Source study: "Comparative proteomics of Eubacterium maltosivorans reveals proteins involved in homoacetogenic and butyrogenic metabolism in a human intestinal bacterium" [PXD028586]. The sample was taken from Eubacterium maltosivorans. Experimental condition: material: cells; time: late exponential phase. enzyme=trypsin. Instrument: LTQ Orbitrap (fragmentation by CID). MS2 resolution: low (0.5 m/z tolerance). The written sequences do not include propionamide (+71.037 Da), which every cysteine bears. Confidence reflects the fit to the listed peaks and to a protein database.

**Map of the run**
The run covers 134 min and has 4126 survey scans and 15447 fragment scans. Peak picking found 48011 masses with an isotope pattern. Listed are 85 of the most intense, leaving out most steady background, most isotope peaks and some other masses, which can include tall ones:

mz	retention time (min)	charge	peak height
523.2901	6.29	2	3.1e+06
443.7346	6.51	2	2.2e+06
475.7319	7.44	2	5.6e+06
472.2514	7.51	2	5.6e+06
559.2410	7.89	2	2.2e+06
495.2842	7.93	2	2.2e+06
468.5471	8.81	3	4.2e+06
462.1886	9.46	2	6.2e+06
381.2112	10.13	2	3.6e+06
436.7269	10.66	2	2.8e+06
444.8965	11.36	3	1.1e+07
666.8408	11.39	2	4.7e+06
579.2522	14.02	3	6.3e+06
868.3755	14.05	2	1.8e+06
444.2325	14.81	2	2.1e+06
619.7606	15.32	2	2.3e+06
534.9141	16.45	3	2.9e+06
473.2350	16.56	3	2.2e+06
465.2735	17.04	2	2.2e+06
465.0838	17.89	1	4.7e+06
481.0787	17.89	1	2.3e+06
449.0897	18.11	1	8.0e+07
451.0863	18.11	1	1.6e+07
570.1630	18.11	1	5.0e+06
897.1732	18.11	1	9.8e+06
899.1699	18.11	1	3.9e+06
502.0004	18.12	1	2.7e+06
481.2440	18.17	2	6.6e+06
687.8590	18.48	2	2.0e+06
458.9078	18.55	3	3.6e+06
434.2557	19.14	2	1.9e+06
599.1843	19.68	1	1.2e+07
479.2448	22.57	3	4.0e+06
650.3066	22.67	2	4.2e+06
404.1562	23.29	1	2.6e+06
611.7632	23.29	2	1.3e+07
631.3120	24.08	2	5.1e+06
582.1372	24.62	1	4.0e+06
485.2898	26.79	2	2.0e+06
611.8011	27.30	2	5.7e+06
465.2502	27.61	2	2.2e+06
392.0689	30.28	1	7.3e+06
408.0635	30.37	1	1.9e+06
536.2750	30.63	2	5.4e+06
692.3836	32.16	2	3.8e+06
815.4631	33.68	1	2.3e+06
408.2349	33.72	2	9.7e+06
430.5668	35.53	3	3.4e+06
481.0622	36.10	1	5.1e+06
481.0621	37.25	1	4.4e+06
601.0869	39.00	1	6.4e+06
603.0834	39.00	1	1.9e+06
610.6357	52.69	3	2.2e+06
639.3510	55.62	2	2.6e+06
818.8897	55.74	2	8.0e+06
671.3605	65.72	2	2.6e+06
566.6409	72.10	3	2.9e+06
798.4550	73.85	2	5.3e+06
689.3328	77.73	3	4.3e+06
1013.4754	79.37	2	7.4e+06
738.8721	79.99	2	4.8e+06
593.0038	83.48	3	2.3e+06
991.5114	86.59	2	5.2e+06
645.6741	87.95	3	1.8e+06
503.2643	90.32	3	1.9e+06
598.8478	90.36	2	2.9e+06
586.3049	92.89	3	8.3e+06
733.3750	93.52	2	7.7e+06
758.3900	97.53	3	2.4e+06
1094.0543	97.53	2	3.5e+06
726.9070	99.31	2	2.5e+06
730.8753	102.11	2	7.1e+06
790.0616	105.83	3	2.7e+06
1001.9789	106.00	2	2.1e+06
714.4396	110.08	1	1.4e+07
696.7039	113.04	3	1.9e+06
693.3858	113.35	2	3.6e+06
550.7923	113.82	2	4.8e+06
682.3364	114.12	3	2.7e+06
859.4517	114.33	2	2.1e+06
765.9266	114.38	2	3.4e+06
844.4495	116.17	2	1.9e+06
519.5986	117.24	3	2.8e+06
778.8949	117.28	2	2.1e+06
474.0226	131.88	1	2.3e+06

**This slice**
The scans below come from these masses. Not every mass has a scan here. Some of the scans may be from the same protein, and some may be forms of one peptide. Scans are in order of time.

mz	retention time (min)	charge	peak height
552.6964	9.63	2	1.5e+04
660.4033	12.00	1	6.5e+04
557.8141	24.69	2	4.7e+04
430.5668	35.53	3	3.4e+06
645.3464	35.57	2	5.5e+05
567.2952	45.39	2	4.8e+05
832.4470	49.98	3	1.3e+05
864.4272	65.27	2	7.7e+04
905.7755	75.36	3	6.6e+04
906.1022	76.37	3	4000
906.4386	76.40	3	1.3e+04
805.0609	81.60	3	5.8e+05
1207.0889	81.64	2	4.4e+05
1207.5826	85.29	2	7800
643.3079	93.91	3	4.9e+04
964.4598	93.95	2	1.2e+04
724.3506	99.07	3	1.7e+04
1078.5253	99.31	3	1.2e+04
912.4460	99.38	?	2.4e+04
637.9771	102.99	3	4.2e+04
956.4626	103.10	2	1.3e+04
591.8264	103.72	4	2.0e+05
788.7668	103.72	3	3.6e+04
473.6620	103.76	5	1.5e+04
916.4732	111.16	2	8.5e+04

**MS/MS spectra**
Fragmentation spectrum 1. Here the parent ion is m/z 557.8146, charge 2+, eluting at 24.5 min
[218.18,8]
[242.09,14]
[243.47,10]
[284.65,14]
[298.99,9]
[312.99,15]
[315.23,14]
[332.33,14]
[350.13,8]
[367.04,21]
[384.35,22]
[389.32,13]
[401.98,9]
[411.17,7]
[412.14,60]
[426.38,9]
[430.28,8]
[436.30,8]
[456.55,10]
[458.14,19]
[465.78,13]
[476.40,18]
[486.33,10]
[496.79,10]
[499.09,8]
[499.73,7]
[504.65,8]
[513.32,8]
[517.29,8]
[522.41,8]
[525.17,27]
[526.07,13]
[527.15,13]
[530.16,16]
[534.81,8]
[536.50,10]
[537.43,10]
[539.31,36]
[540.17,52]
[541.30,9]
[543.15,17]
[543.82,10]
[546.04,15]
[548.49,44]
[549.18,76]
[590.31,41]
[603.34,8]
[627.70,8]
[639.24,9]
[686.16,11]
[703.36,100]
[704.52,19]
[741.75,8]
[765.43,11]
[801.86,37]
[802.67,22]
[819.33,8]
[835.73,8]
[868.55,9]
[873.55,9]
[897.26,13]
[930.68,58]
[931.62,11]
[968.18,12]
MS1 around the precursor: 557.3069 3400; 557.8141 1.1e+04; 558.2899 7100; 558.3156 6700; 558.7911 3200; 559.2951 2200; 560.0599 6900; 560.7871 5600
Rank 1: ALGAVINSGNAK
Conf.: 99%
Runners-up: none found
Peak assignments:
  218.18 y2
  242.09 b3
  312.99 b4
  315.23 y3-NH3
  332.33 y3
  384.35 a5
  389.32 y4
  401.98 y8 2+
  412.14 b5
  465.78 y10 2+
  476.40 y5
  513.32 y11-H2O 2+
  522.41 y11 2+
  525.17 b6
  526.07 b6 isotope
  549.18 p-H2O 2+
  590.31 y6
  639.24 b7
  703.36 y7
  704.52 y7 isotope
  765.43 b9-H2O
  873.55 y9
  930.68 y10
  931.62 y10 isotope

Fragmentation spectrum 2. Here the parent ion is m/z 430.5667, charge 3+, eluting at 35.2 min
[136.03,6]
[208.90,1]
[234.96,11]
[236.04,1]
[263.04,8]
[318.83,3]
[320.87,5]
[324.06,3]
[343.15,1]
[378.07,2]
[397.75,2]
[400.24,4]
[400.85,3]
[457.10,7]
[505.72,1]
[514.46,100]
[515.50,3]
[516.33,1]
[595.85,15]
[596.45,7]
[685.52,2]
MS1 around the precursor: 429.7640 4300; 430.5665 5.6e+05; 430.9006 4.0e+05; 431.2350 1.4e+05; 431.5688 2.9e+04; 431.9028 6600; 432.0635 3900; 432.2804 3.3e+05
Rank 1: VYDINPDAVKR
Conf.: 99%
Runners-up: none found
Peak assignments:
  136.03 immonium Y
  234.96 a2
  263.04 b2
  378.07 b3
  514.46 y9 2+
  595.85 y10 2+
  685.52 y6

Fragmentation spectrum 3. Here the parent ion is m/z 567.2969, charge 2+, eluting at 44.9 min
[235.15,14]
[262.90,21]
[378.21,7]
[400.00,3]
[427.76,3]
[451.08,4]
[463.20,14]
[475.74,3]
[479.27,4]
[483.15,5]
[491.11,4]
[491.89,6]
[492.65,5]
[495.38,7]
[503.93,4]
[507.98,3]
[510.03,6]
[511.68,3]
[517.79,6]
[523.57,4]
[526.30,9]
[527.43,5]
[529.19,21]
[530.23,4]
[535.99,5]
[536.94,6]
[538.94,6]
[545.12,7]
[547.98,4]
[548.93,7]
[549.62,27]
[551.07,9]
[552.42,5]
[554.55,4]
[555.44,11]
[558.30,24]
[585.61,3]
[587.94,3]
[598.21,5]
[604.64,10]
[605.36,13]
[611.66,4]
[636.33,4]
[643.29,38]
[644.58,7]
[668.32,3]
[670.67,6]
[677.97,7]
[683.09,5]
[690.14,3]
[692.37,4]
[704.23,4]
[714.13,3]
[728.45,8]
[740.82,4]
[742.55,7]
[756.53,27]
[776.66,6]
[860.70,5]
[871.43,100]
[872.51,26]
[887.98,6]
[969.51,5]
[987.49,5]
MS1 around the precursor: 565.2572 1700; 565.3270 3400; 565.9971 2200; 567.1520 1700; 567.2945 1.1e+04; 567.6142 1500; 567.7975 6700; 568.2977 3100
Against scan 2, this peptide measures about 156.10 Da lighter. Recurring here: scan 2's b2 and b3. Moved by the same mass: that scan's y6 to 529.19 (y5 here).
Rank 1: VYDINPDAVK
Conf.: 99%
Runners-up: none found
Peak assignments:
  235.15 a2
  262.90 b2
  378.21 b3
  463.20 a4
  491.11 b4
  529.19 y5
  530.23 y5 isotope
  558.30 p-H2O 2+
  605.36 b5
  643.29 y6
  756.53 y7
  871.43 y8
  872.51 y8 isotope
  969.51 b9-H2O
  987.49 b9

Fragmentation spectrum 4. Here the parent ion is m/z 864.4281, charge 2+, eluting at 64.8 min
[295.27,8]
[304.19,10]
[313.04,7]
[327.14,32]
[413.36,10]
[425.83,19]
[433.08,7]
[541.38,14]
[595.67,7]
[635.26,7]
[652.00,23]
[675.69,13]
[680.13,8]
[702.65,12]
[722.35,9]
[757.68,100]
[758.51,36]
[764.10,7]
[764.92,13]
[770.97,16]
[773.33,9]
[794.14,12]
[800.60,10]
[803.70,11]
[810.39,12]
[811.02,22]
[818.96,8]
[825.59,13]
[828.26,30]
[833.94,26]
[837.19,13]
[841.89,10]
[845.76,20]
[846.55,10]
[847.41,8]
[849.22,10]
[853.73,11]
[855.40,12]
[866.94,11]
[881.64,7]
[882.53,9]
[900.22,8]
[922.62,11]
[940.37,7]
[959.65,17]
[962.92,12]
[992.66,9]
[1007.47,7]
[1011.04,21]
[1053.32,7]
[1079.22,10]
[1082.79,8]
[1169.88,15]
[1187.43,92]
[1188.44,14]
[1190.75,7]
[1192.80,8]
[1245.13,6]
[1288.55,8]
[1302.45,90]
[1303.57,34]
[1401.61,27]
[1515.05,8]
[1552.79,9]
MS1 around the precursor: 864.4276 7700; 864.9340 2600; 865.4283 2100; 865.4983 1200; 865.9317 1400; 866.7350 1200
Rank 1: NVLVDPQTGEELEER
Conf.: 99%
Runners-up: none found
Peak assignments:
  304.19 y2
  327.14 b3
  433.08 y3
  541.38 b5
  652.00 y11 2+
  757.68 y13 2+
  855.40 p-H2O 2+
  1053.32 b10
  1187.43 y10
  1188.44 y10 isotope
  1302.45 y11
  1303.57 y11 isotope
  1401.61 y12

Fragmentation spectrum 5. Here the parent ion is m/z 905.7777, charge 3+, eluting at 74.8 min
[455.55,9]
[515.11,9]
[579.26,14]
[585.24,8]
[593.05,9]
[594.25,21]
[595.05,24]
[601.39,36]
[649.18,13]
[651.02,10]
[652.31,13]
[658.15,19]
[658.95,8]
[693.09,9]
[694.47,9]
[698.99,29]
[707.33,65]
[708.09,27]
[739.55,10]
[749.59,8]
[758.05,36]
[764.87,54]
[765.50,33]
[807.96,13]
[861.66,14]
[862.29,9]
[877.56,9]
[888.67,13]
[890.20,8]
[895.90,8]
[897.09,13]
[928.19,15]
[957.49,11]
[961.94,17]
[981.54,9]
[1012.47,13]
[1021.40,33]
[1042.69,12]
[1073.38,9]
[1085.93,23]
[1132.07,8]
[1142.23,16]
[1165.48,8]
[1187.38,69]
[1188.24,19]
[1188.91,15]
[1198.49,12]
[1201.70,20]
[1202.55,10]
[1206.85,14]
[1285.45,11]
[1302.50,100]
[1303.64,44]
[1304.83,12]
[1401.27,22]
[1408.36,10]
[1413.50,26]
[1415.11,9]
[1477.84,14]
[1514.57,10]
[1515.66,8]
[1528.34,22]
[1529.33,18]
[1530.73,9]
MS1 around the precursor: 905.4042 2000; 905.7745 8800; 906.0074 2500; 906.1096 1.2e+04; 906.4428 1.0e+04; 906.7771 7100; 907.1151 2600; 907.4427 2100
Relative to scan 4, the neutral mass is about 987.47 Da heavier. The peaks in common include that scan's y10, y11 and y13 2+.
Rank 1: CKIVGGCANNVLVDPQTGEELEER
Conf.: 90%
Runners-up: none found
Peak assignments:
  515.11 b4
  594.25 y10 2+
  601.39 b11 2+
  658.15 y5-NH3 or b12 2+
  707.33 b13 2+
  758.05 y13 2+
  764.87 b14 2+
  877.56 b16 2+
  928.19 b17 2+
  1021.40 b19 2+
  1073.38 y9-NH3
  1187.38 y10
  1188.24 y10 isotope
  1206.85 y22 2+ or b22 2+
  1285.45 y11-NH3
  1302.50 y11
  1303.64 y11 isotope
  1413.50 b13
  1514.57 y13
  1515.66 y13 isotope

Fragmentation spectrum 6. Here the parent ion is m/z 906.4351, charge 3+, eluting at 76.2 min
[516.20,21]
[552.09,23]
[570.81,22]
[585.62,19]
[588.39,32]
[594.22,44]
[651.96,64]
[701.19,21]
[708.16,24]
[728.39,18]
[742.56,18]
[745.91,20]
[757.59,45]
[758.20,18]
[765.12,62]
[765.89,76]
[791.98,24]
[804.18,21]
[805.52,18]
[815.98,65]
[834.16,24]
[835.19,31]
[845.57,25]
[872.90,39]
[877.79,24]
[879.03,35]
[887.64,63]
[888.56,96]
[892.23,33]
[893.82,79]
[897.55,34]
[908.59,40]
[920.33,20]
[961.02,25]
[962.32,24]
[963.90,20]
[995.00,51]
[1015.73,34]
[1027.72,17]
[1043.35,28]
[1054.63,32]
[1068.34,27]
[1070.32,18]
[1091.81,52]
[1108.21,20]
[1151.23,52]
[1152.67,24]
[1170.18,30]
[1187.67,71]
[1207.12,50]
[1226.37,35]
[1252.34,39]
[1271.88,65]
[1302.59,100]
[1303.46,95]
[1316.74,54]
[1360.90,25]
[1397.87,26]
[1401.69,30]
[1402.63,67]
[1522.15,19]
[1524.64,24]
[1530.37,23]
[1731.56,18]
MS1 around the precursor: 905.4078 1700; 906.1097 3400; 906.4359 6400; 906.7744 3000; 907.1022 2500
Rank 1: CKIVGGCANN[+0.9840]VLVDPQTGEELEER picked at isotope +1
Conf.: 45%
Runners-up: CKIVGGCAN[+0.9840]NVLVDPQTGEELEER picked at isotope +1, probability 35%; something else, probability 20%
Peak assignments (best match):
  651.96 y11 2+
  701.19 y12 2+
  708.16 b13 2+
  758.20 y13 2+
  804.18 y6
  877.79 b16 2+
  962.32 y8
  1151.23 y21 2+
  1187.67 y10
  1207.12 b22 2+
  1271.88 y23 2+ or b23 2+
  1302.59 y11
  1303.46 y11 isotope
  1401.69 y12

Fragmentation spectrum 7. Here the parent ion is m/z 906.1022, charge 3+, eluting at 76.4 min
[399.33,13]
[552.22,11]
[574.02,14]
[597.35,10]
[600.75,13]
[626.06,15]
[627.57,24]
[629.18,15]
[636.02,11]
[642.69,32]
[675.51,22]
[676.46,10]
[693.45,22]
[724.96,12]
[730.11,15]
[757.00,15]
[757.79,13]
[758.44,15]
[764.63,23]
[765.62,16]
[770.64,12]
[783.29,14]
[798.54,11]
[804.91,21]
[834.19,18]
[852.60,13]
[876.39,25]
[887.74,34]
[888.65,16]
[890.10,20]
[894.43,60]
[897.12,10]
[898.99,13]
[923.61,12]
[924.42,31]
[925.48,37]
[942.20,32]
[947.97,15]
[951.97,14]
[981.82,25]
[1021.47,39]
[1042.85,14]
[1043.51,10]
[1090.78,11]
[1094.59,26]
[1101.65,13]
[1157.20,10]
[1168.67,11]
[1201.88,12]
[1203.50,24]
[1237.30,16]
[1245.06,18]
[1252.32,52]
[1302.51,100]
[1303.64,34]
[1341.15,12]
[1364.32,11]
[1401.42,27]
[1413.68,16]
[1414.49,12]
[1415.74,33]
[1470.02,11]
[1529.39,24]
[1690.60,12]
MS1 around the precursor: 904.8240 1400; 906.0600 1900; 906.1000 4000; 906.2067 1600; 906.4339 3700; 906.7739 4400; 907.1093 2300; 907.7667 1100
Rank 1: CKIVGGCANN[+0.9840]VLVDPQTGEELEER
Conf.: 35%
Runners-up: CKIVGGCAN[+0.9840]NVLVDPQTGEELEER, probability 25%; something else, probability 40%
The fragments leave the site open.
Peak assignments (best match):
  552.22 b10 2+
  629.18 b6
  804.91 b15-H2O 2+
  947.97 b18-H2O 2+
  1021.47 b19 2+
  1101.65 y20 2+
  1302.51 y11
  1303.64 y11 isotope
  1401.42 y12

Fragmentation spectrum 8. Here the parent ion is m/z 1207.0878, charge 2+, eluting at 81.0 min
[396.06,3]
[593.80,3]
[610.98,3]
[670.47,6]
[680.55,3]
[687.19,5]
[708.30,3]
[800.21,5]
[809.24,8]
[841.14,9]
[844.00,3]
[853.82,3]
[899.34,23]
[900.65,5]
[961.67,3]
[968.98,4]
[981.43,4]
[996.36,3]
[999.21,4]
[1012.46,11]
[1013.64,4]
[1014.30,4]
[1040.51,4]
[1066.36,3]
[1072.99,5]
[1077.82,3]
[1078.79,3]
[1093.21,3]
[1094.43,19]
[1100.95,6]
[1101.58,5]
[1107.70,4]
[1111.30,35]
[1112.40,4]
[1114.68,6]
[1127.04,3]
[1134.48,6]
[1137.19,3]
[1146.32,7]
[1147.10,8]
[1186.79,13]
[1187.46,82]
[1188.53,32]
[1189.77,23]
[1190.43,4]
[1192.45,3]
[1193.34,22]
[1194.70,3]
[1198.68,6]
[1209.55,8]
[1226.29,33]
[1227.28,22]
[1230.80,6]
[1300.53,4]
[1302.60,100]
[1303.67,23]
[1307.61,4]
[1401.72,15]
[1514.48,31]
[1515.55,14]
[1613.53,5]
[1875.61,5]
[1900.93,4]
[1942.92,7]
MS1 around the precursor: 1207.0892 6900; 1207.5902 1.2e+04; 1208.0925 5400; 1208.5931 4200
Against scan 5, the neutral mass is about 302.15 Da lighter. Shared peaks include that scan's y10, y11 and y13. Shifted by that mass: scan 5's b13 to 1111.30 (b11 here).
Rank 1: IVGGCANNVLVDPQTGEELEER
Conf.: 90%
Runners-up: none found
Peak assignments:
  800.21 b8
  899.34 b9
  1012.46 b10
  1013.64 b10 isotope
  1094.43 b11-NH3
  1100.95 y20 2+
  1111.30 b11
  1112.40 b11 isotope
  1187.46 y10
  1188.53 y10 isotope
  1209.55 b12-NH3
  1226.29 b12
  1227.28 b12 isotope
  1302.60 y11
  1303.67 y11 isotope
  1401.72 y12
  1514.48 y13
  1515.55 y13 isotope
  1613.53 y14

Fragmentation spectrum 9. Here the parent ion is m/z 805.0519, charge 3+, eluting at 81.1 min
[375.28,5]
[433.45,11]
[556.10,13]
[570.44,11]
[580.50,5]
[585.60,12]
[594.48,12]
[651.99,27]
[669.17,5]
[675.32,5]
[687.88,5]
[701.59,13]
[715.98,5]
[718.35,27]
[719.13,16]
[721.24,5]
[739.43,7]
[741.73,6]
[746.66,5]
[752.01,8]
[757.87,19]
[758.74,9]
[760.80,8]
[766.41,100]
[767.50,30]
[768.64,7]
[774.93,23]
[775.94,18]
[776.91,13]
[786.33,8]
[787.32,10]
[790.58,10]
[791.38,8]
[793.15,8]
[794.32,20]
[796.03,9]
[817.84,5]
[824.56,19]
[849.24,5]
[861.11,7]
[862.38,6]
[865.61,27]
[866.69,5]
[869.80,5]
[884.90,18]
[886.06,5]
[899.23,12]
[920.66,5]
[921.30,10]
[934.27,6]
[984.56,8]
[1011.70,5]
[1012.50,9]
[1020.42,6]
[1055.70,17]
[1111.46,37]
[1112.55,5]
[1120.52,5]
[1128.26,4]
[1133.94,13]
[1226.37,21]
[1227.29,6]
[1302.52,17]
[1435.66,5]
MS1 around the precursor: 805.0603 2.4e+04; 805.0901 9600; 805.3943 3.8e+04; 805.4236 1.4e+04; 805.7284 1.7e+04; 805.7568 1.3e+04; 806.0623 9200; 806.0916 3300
The same neutral mass as scan 8, at another charge and at about the same time. The peaks in common include that scan's b9, b10, b11, b12 and y11.
Rank 1: IVGGCANNVLVDPQTGEELEER
Conf.: 90%
Runners-up: none found
Peak assignments:
  556.10 b11 2+
  594.48 y10 2+
  651.99 y11 2+
  669.17 b7-NH3
  675.32 y5
  701.59 y12 2+
  757.87 y13 2+
  786.33 y6-H2O
  787.32 y6-NH3
  869.80 b17 2+
  899.23 b9
  921.30 y16 2+
  934.27 b18 2+
  1012.50 b10
  1055.70 b20 2+
  1111.46 b11
  1112.55 b11 isotope
  1226.37 b12
  1227.29 b12 isotope
  1302.52 y11

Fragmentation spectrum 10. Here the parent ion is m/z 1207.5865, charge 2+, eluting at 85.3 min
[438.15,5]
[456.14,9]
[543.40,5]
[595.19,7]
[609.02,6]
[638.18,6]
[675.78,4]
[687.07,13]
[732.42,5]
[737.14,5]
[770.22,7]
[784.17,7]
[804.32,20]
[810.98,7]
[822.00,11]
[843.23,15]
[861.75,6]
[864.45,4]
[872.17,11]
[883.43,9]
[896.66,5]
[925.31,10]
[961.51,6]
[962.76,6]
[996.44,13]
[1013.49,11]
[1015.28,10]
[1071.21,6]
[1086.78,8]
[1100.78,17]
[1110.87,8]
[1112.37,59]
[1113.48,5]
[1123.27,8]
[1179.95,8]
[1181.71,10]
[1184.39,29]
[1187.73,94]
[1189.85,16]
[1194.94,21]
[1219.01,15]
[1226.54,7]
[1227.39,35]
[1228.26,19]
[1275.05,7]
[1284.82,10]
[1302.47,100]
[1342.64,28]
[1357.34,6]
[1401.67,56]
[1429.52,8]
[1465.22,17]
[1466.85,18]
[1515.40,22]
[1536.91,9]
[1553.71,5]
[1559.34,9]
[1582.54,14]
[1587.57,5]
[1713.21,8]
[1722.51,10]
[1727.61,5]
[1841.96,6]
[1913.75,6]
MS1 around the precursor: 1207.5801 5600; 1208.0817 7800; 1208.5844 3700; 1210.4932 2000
Relative to scan 8, the neutral mass is about 1.00 Da heavier. Recurring here: that scan's y10, y11 and y12.
Rank 1: IVGGCAN[+0.9840]NVLVDPQTGEELEER
Conf.: 60%
Runners-up: something else, probability 40%
Peak assignments:
  687.07 b7
  784.17 b8-NH3
  804.32 y6
  843.23 y7-H2O
  864.45 y15 2+
  872.17 a9
  883.43 b9-NH3
  996.44 b10-NH3
  1013.49 b10
  1112.37 b11
  1113.48 b11 isotope
  1187.73 y10
  1227.39 b12
  1228.26 b12 isotope
  1302.47 y11
  1401.67 y12
  1553.71 b15
  1727.61 y15
  1913.75 y17

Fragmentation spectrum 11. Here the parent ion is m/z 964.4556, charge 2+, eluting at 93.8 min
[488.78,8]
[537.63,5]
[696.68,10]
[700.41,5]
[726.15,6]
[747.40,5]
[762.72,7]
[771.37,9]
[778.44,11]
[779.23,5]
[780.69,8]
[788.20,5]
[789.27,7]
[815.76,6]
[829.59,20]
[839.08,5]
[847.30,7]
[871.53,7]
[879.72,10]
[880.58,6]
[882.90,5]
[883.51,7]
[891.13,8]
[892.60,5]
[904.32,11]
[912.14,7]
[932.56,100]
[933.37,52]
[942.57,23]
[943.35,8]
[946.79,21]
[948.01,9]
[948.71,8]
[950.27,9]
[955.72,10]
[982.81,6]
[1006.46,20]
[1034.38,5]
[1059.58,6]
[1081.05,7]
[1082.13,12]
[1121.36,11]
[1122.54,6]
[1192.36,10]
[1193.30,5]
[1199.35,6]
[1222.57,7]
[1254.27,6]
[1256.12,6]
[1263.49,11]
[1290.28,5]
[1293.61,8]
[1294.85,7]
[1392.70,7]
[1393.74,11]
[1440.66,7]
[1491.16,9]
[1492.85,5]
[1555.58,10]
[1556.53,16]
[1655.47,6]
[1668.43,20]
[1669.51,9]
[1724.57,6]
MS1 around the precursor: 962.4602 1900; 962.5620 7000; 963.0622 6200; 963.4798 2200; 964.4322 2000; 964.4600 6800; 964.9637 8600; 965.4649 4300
Rank 1: GITTYEAADHYAM[+15.9949]DIIK
Conf.: 99%
Runners-up: none found
Peak assignments:
  696.68 y12 2+
  778.44 y13 2+ or b14 2+
  789.27 b8-H2O
  879.72 y15 2+
  904.32 b9-H2O
  1006.46 y8
  1121.36 y9
  1122.54 y9 isotope
  1192.36 y10
  1193.30 y10 isotope
  1222.57 b11
  1263.49 y11
  1293.61 b12
  1392.70 y12
  1440.66 b13
  1555.58 y13 or b14
  1668.43 b15
  1669.51 b15 isotope

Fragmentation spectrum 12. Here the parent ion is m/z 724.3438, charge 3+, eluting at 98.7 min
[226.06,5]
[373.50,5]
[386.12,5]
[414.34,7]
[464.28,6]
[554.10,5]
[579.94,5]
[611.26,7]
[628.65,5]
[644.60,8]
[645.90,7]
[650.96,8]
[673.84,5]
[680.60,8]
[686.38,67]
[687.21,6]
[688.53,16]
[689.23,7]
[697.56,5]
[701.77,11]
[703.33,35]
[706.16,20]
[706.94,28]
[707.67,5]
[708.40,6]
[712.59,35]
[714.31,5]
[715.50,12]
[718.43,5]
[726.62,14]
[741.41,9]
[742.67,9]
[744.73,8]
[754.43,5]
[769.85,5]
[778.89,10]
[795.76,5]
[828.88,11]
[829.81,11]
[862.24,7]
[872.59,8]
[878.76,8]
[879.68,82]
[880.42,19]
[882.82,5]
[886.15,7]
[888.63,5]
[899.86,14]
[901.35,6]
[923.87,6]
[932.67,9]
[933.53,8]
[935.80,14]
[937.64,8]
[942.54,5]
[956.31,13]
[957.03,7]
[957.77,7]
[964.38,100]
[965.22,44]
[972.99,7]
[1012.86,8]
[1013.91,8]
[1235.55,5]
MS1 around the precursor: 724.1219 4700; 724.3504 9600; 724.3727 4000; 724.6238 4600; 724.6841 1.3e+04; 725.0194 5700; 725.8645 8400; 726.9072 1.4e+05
Rank 1: DKGITTYEAADHYAM[+15.9949]DIIK
Conf.: 90%
Runners-up: none found
Peak assignments:
  226.06 b2-H2O
  414.34 b4
  686.38 y18 3+
  706.16 y6
  828.88 y14 2+
  879.68 y15 2+
  880.42 a8
  899.86 b16 2+
  935.80 y16 2+
  956.31 b17 2+
  964.38 y17 2+

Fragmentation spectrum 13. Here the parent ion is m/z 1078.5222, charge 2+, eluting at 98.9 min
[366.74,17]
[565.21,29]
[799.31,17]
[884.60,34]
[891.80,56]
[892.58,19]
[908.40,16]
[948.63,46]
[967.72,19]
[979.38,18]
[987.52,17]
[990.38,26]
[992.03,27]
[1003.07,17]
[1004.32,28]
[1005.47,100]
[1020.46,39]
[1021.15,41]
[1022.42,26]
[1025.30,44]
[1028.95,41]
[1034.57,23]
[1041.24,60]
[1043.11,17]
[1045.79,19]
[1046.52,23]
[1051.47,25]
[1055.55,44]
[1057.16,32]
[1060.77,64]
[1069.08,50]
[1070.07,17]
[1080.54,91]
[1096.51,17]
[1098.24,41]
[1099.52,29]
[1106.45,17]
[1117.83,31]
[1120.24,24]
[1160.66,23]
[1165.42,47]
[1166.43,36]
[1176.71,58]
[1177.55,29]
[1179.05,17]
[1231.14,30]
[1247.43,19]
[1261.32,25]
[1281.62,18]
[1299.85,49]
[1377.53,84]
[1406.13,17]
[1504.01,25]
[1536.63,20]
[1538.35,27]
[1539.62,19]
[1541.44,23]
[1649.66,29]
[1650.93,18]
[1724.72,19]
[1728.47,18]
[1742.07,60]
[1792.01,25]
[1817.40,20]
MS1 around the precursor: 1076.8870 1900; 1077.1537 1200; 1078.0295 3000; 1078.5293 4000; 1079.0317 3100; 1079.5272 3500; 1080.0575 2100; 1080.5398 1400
Rank 1: DKGITTYEAADHYAMDIIK picked at isotope +1
Conf.: 99%
Runners-up: none found
Peak assignments:
  908.40 b8
  948.63 b17 2+
  979.38 b9
  990.38 y8
  1020.46 y18 2+
  1069.08 p-H2O 2+
  1165.42 b11
  1166.43 b11 isotope
  1176.71 y10
  1177.55 y10 isotope
  1536.63 b14
  1539.62 y13
  1650.93 b15-NH3
  1742.07 y15

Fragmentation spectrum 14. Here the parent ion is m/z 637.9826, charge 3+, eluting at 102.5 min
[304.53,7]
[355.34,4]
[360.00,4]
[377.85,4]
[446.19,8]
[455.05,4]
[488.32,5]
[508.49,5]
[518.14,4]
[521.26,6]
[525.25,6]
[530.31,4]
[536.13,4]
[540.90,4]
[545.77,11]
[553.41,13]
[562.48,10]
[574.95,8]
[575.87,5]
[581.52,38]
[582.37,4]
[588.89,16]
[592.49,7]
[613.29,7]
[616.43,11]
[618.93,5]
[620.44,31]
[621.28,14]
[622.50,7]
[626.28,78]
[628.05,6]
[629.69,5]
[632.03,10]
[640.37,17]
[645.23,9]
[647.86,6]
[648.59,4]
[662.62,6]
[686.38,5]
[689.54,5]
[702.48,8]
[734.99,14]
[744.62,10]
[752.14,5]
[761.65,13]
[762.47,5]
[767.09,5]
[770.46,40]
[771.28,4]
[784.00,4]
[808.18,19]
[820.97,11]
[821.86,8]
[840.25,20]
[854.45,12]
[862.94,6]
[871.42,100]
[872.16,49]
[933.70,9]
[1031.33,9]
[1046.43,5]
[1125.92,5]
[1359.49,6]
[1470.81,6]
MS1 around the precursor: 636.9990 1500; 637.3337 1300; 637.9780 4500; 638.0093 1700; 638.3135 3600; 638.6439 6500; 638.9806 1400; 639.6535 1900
Rank 1: GITTYEAADHYAMDIIK
Conf.: 90%
Runners-up: none found
Peak assignments:
  488.32 y4
  521.26 b10-H2O 2+
  530.31 b10 2+
  536.13 b5
  553.41 y9 2+
  581.52 y15 3+
  588.89 y10 2+
  632.03 p-H2O 3+
  761.65 y13-H2O 2+ or b14-H2O 2+
  770.46 y13 2+ or b14 2+
  820.97 y14 2+
  871.42 y15 2+

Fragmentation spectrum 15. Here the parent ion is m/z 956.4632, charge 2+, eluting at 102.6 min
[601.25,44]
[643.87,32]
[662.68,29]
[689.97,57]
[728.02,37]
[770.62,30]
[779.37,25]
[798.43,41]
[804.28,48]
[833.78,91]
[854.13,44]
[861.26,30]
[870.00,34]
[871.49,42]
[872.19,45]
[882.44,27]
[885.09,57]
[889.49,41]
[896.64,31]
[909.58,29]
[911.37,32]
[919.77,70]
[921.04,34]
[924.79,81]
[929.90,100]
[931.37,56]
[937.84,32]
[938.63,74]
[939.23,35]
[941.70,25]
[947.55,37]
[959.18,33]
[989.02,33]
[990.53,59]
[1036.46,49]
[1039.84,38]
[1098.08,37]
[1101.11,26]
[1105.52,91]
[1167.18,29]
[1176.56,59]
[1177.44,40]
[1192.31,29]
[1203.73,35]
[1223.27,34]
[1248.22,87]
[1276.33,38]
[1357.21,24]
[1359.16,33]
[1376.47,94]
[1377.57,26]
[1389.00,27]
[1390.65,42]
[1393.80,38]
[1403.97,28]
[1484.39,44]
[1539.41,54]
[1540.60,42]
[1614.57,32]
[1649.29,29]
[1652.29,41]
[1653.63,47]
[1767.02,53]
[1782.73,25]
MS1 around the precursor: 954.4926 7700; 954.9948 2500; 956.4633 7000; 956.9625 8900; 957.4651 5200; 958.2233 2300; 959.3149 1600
Compared with scan 11, this peptide measures about 15.98 Da lighter. Shifted by that mass, divided by the ion's charge: that scan's y8 to 990.53, y9 to 1105.52, y10 to 1176.56, y12 to 1376.47, y15 2+ to 871.49.
Rank 1: GITTYEAADHYAMDIIK
Conf.: 99%
Runners-up: none found
Peak assignments:
  779.37 a8
  871.49 y15 2+
  947.55 p-H2O 2+
  990.53 y8
  1105.52 y9
  1176.56 y10
  1177.44 y10 isotope
  1376.47 y12
  1377.57 y12 isotope
  1539.41 y13 or b14

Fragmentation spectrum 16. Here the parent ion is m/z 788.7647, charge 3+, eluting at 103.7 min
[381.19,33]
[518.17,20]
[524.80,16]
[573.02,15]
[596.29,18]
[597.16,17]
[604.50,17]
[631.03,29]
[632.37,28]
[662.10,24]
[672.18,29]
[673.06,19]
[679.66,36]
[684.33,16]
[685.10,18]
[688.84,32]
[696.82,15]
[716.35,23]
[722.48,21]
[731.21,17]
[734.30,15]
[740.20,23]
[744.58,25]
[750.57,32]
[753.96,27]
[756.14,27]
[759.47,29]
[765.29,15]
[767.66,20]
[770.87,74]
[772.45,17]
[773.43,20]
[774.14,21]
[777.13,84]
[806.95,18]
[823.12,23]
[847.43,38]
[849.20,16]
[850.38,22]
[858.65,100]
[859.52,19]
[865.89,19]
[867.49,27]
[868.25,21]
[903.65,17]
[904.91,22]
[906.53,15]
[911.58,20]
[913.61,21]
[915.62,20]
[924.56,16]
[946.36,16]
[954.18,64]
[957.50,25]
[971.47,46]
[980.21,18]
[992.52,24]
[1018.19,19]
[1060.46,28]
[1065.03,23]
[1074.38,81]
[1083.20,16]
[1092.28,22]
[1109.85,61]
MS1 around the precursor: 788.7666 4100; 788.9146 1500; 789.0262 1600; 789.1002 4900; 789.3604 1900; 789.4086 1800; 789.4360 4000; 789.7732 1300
Rank 1: VTEKVDKIYDTTLNIIHYAK
Conf.: 99%
Runners-up: none found
Peak assignments:
  381.19 y3
  518.17 y4
  596.29 b10 2+
  672.18 b6
  744.58 y6
  753.96 b13 2+
  847.43 y14 2+
  858.65 y7 or b15-H2O 2+
  867.49 b15 2+
  913.61 b8
  954.18 y16 2+
  971.47 y8
  992.52 b17 2+
  1018.19 y17 2+
  1074.38 b18 2+
  1109.85 b19 2+

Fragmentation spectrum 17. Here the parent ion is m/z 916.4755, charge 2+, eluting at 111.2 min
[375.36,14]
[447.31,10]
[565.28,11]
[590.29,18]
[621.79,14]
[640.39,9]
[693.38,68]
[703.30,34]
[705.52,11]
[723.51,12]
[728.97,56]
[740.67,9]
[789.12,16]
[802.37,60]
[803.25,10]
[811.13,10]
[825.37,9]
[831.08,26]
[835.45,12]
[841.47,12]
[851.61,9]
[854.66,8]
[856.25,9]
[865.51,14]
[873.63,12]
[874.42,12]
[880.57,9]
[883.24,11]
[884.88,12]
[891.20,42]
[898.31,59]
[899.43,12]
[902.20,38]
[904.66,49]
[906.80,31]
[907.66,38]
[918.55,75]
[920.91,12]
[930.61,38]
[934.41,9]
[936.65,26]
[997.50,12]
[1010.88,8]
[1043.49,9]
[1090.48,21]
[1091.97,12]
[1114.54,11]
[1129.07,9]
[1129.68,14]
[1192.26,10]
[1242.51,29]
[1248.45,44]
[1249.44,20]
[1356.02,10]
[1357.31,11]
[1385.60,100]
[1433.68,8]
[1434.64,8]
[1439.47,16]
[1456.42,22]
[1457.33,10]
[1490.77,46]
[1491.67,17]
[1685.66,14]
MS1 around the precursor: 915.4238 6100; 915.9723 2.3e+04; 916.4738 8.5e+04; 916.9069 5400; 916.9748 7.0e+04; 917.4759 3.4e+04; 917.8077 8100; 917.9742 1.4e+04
Relative to scan 1, the neutral mass is about 717.32 Da heavier. The peaks in common include scan 1's y6, y7 and y10. Moved by the same mass: that scan's b6 to 1242.51 (b12 here).
Rank 1: DIFAPCALGAVINSGNAK
Conf.: 99%
Runners-up: none found
Peak assignments:
  447.31 b4
  590.29 y6
  693.38 y14 2+
  703.30 y7
  728.97 y15 2+
  789.12 b7
  802.37 y8
  803.25 y8 isotope
  856.25 y9-NH3
  902.20 b8
  907.66 p-H2O 2+
  930.61 y10
  1043.49 y11
  1114.54 y12
  1242.51 b12
  1385.60 y14
  1456.42 y15
  1457.33 y15 isotope
  1685.66 b17

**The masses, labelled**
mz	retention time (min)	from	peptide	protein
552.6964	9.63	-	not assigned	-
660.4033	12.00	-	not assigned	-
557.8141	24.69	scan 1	ALGAVINSGNAK	Glu/Leu/Phe/Val dehydrogenase (A0A4P9CF56)
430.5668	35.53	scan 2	VYDINPDAVKR	Glu/Leu/Phe/Val dehydrogenase (A0A4P9CF56)
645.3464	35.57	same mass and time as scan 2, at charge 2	VYDINPDAVKR	Glu/Leu/Phe/Val dehydrogenase (A0A4P9CF56)
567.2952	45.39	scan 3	VYDINPDAVK	Glu/Leu/Phe/Val dehydrogenase (A0A4P9CF56)
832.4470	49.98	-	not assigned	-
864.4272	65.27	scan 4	NVLVDPQTGEELEER	Glu/Leu/Phe/Val dehydrogenase (A0A4P9CF56)
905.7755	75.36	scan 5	CKIVGGCANNVLVDPQTGEELEER	Glu/Leu/Phe/Val dehydrogenase (A0A4P9CF56)
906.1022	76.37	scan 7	CKIVGGCANN[+0.9840]VLVDPQTGEELEER (only a guess)	Glu/Leu/Phe/Val dehydrogenase (A0A4P9CF56), if the peptide is right
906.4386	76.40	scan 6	CKIVGGCANN[+0.9840]VLVDPQTGEELEER picked at isotope +1 (uncertain)	Glu/Leu/Phe/Val dehydrogenase (A0A4P9CF56)
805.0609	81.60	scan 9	IVGGCANNVLVDPQTGEELEER	Glu/Leu/Phe/Val dehydrogenase (A0A4P9CF56)
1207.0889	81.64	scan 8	IVGGCANNVLVDPQTGEELEER	Glu/Leu/Phe/Val dehydrogenase (A0A4P9CF56)
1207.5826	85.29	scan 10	IVGGCAN[+0.9840]NVLVDPQTGEELEER (uncertain)	Glu/Leu/Phe/Val dehydrogenase (A0A4P9CF56), if the peptide is right
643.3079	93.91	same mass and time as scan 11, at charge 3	GITTYEAADHYAM[+15.9949]DIIK	Glu/Leu/Phe/Val dehydrogenase (A0A4P9CF56)
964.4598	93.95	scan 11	GITTYEAADHYAM[+15.9949]DIIK	Glu/Leu/Phe/Val dehydrogenase (A0A4P9CF56)
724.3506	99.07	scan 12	DKGITTYEAADHYAM[+15.9949]DIIK	Glu/Leu/Phe/Val dehydrogenase (A0A4P9CF56)
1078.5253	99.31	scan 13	DKGITTYEAADHYAMDIIK picked at isotope +1	Glu/Leu/Phe/Val dehydrogenase (A0A4P9CF56)
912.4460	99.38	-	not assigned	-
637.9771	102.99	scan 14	GITTYEAADHYAMDIIK	Glu/Leu/Phe/Val dehydrogenase (A0A4P9CF56)
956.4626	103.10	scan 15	GITTYEAADHYAMDIIK	Glu/Leu/Phe/Val dehydrogenase (A0A4P9CF56)
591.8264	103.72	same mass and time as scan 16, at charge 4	VTEKVDKIYDTTLNIIHYAK	Glu/Leu/Phe/Val dehydrogenase (A0A4P9CF56)
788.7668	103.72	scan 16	VTEKVDKIYDTTLNIIHYAK	Glu/Leu/Phe/Val dehydrogenase (A0A4P9CF56)
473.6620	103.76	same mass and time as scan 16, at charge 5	VTEKVDKIYDTTLNIIHYAK	Glu/Leu/Phe/Val dehydrogenase (A0A4P9CF56)
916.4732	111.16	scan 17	DIFAPCALGAVINSGNAK	Glu/Leu/Phe/Val dehydrogenase (A0A4P9CF56)

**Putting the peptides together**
- Scans 1, 2, 3, 4, 5, 6, 8, 9, 11, 12, 13, 14, 15, 16 and 17: 10 peptides of Glu/Leu/Phe/Val dehydrogenase (CPZ25_019405, A0A4P9CF56). These scans cover residues 198-208, 229-246, 250-273 and 305-343 of its 347 residues. Scans 7 and 10 may belong here too.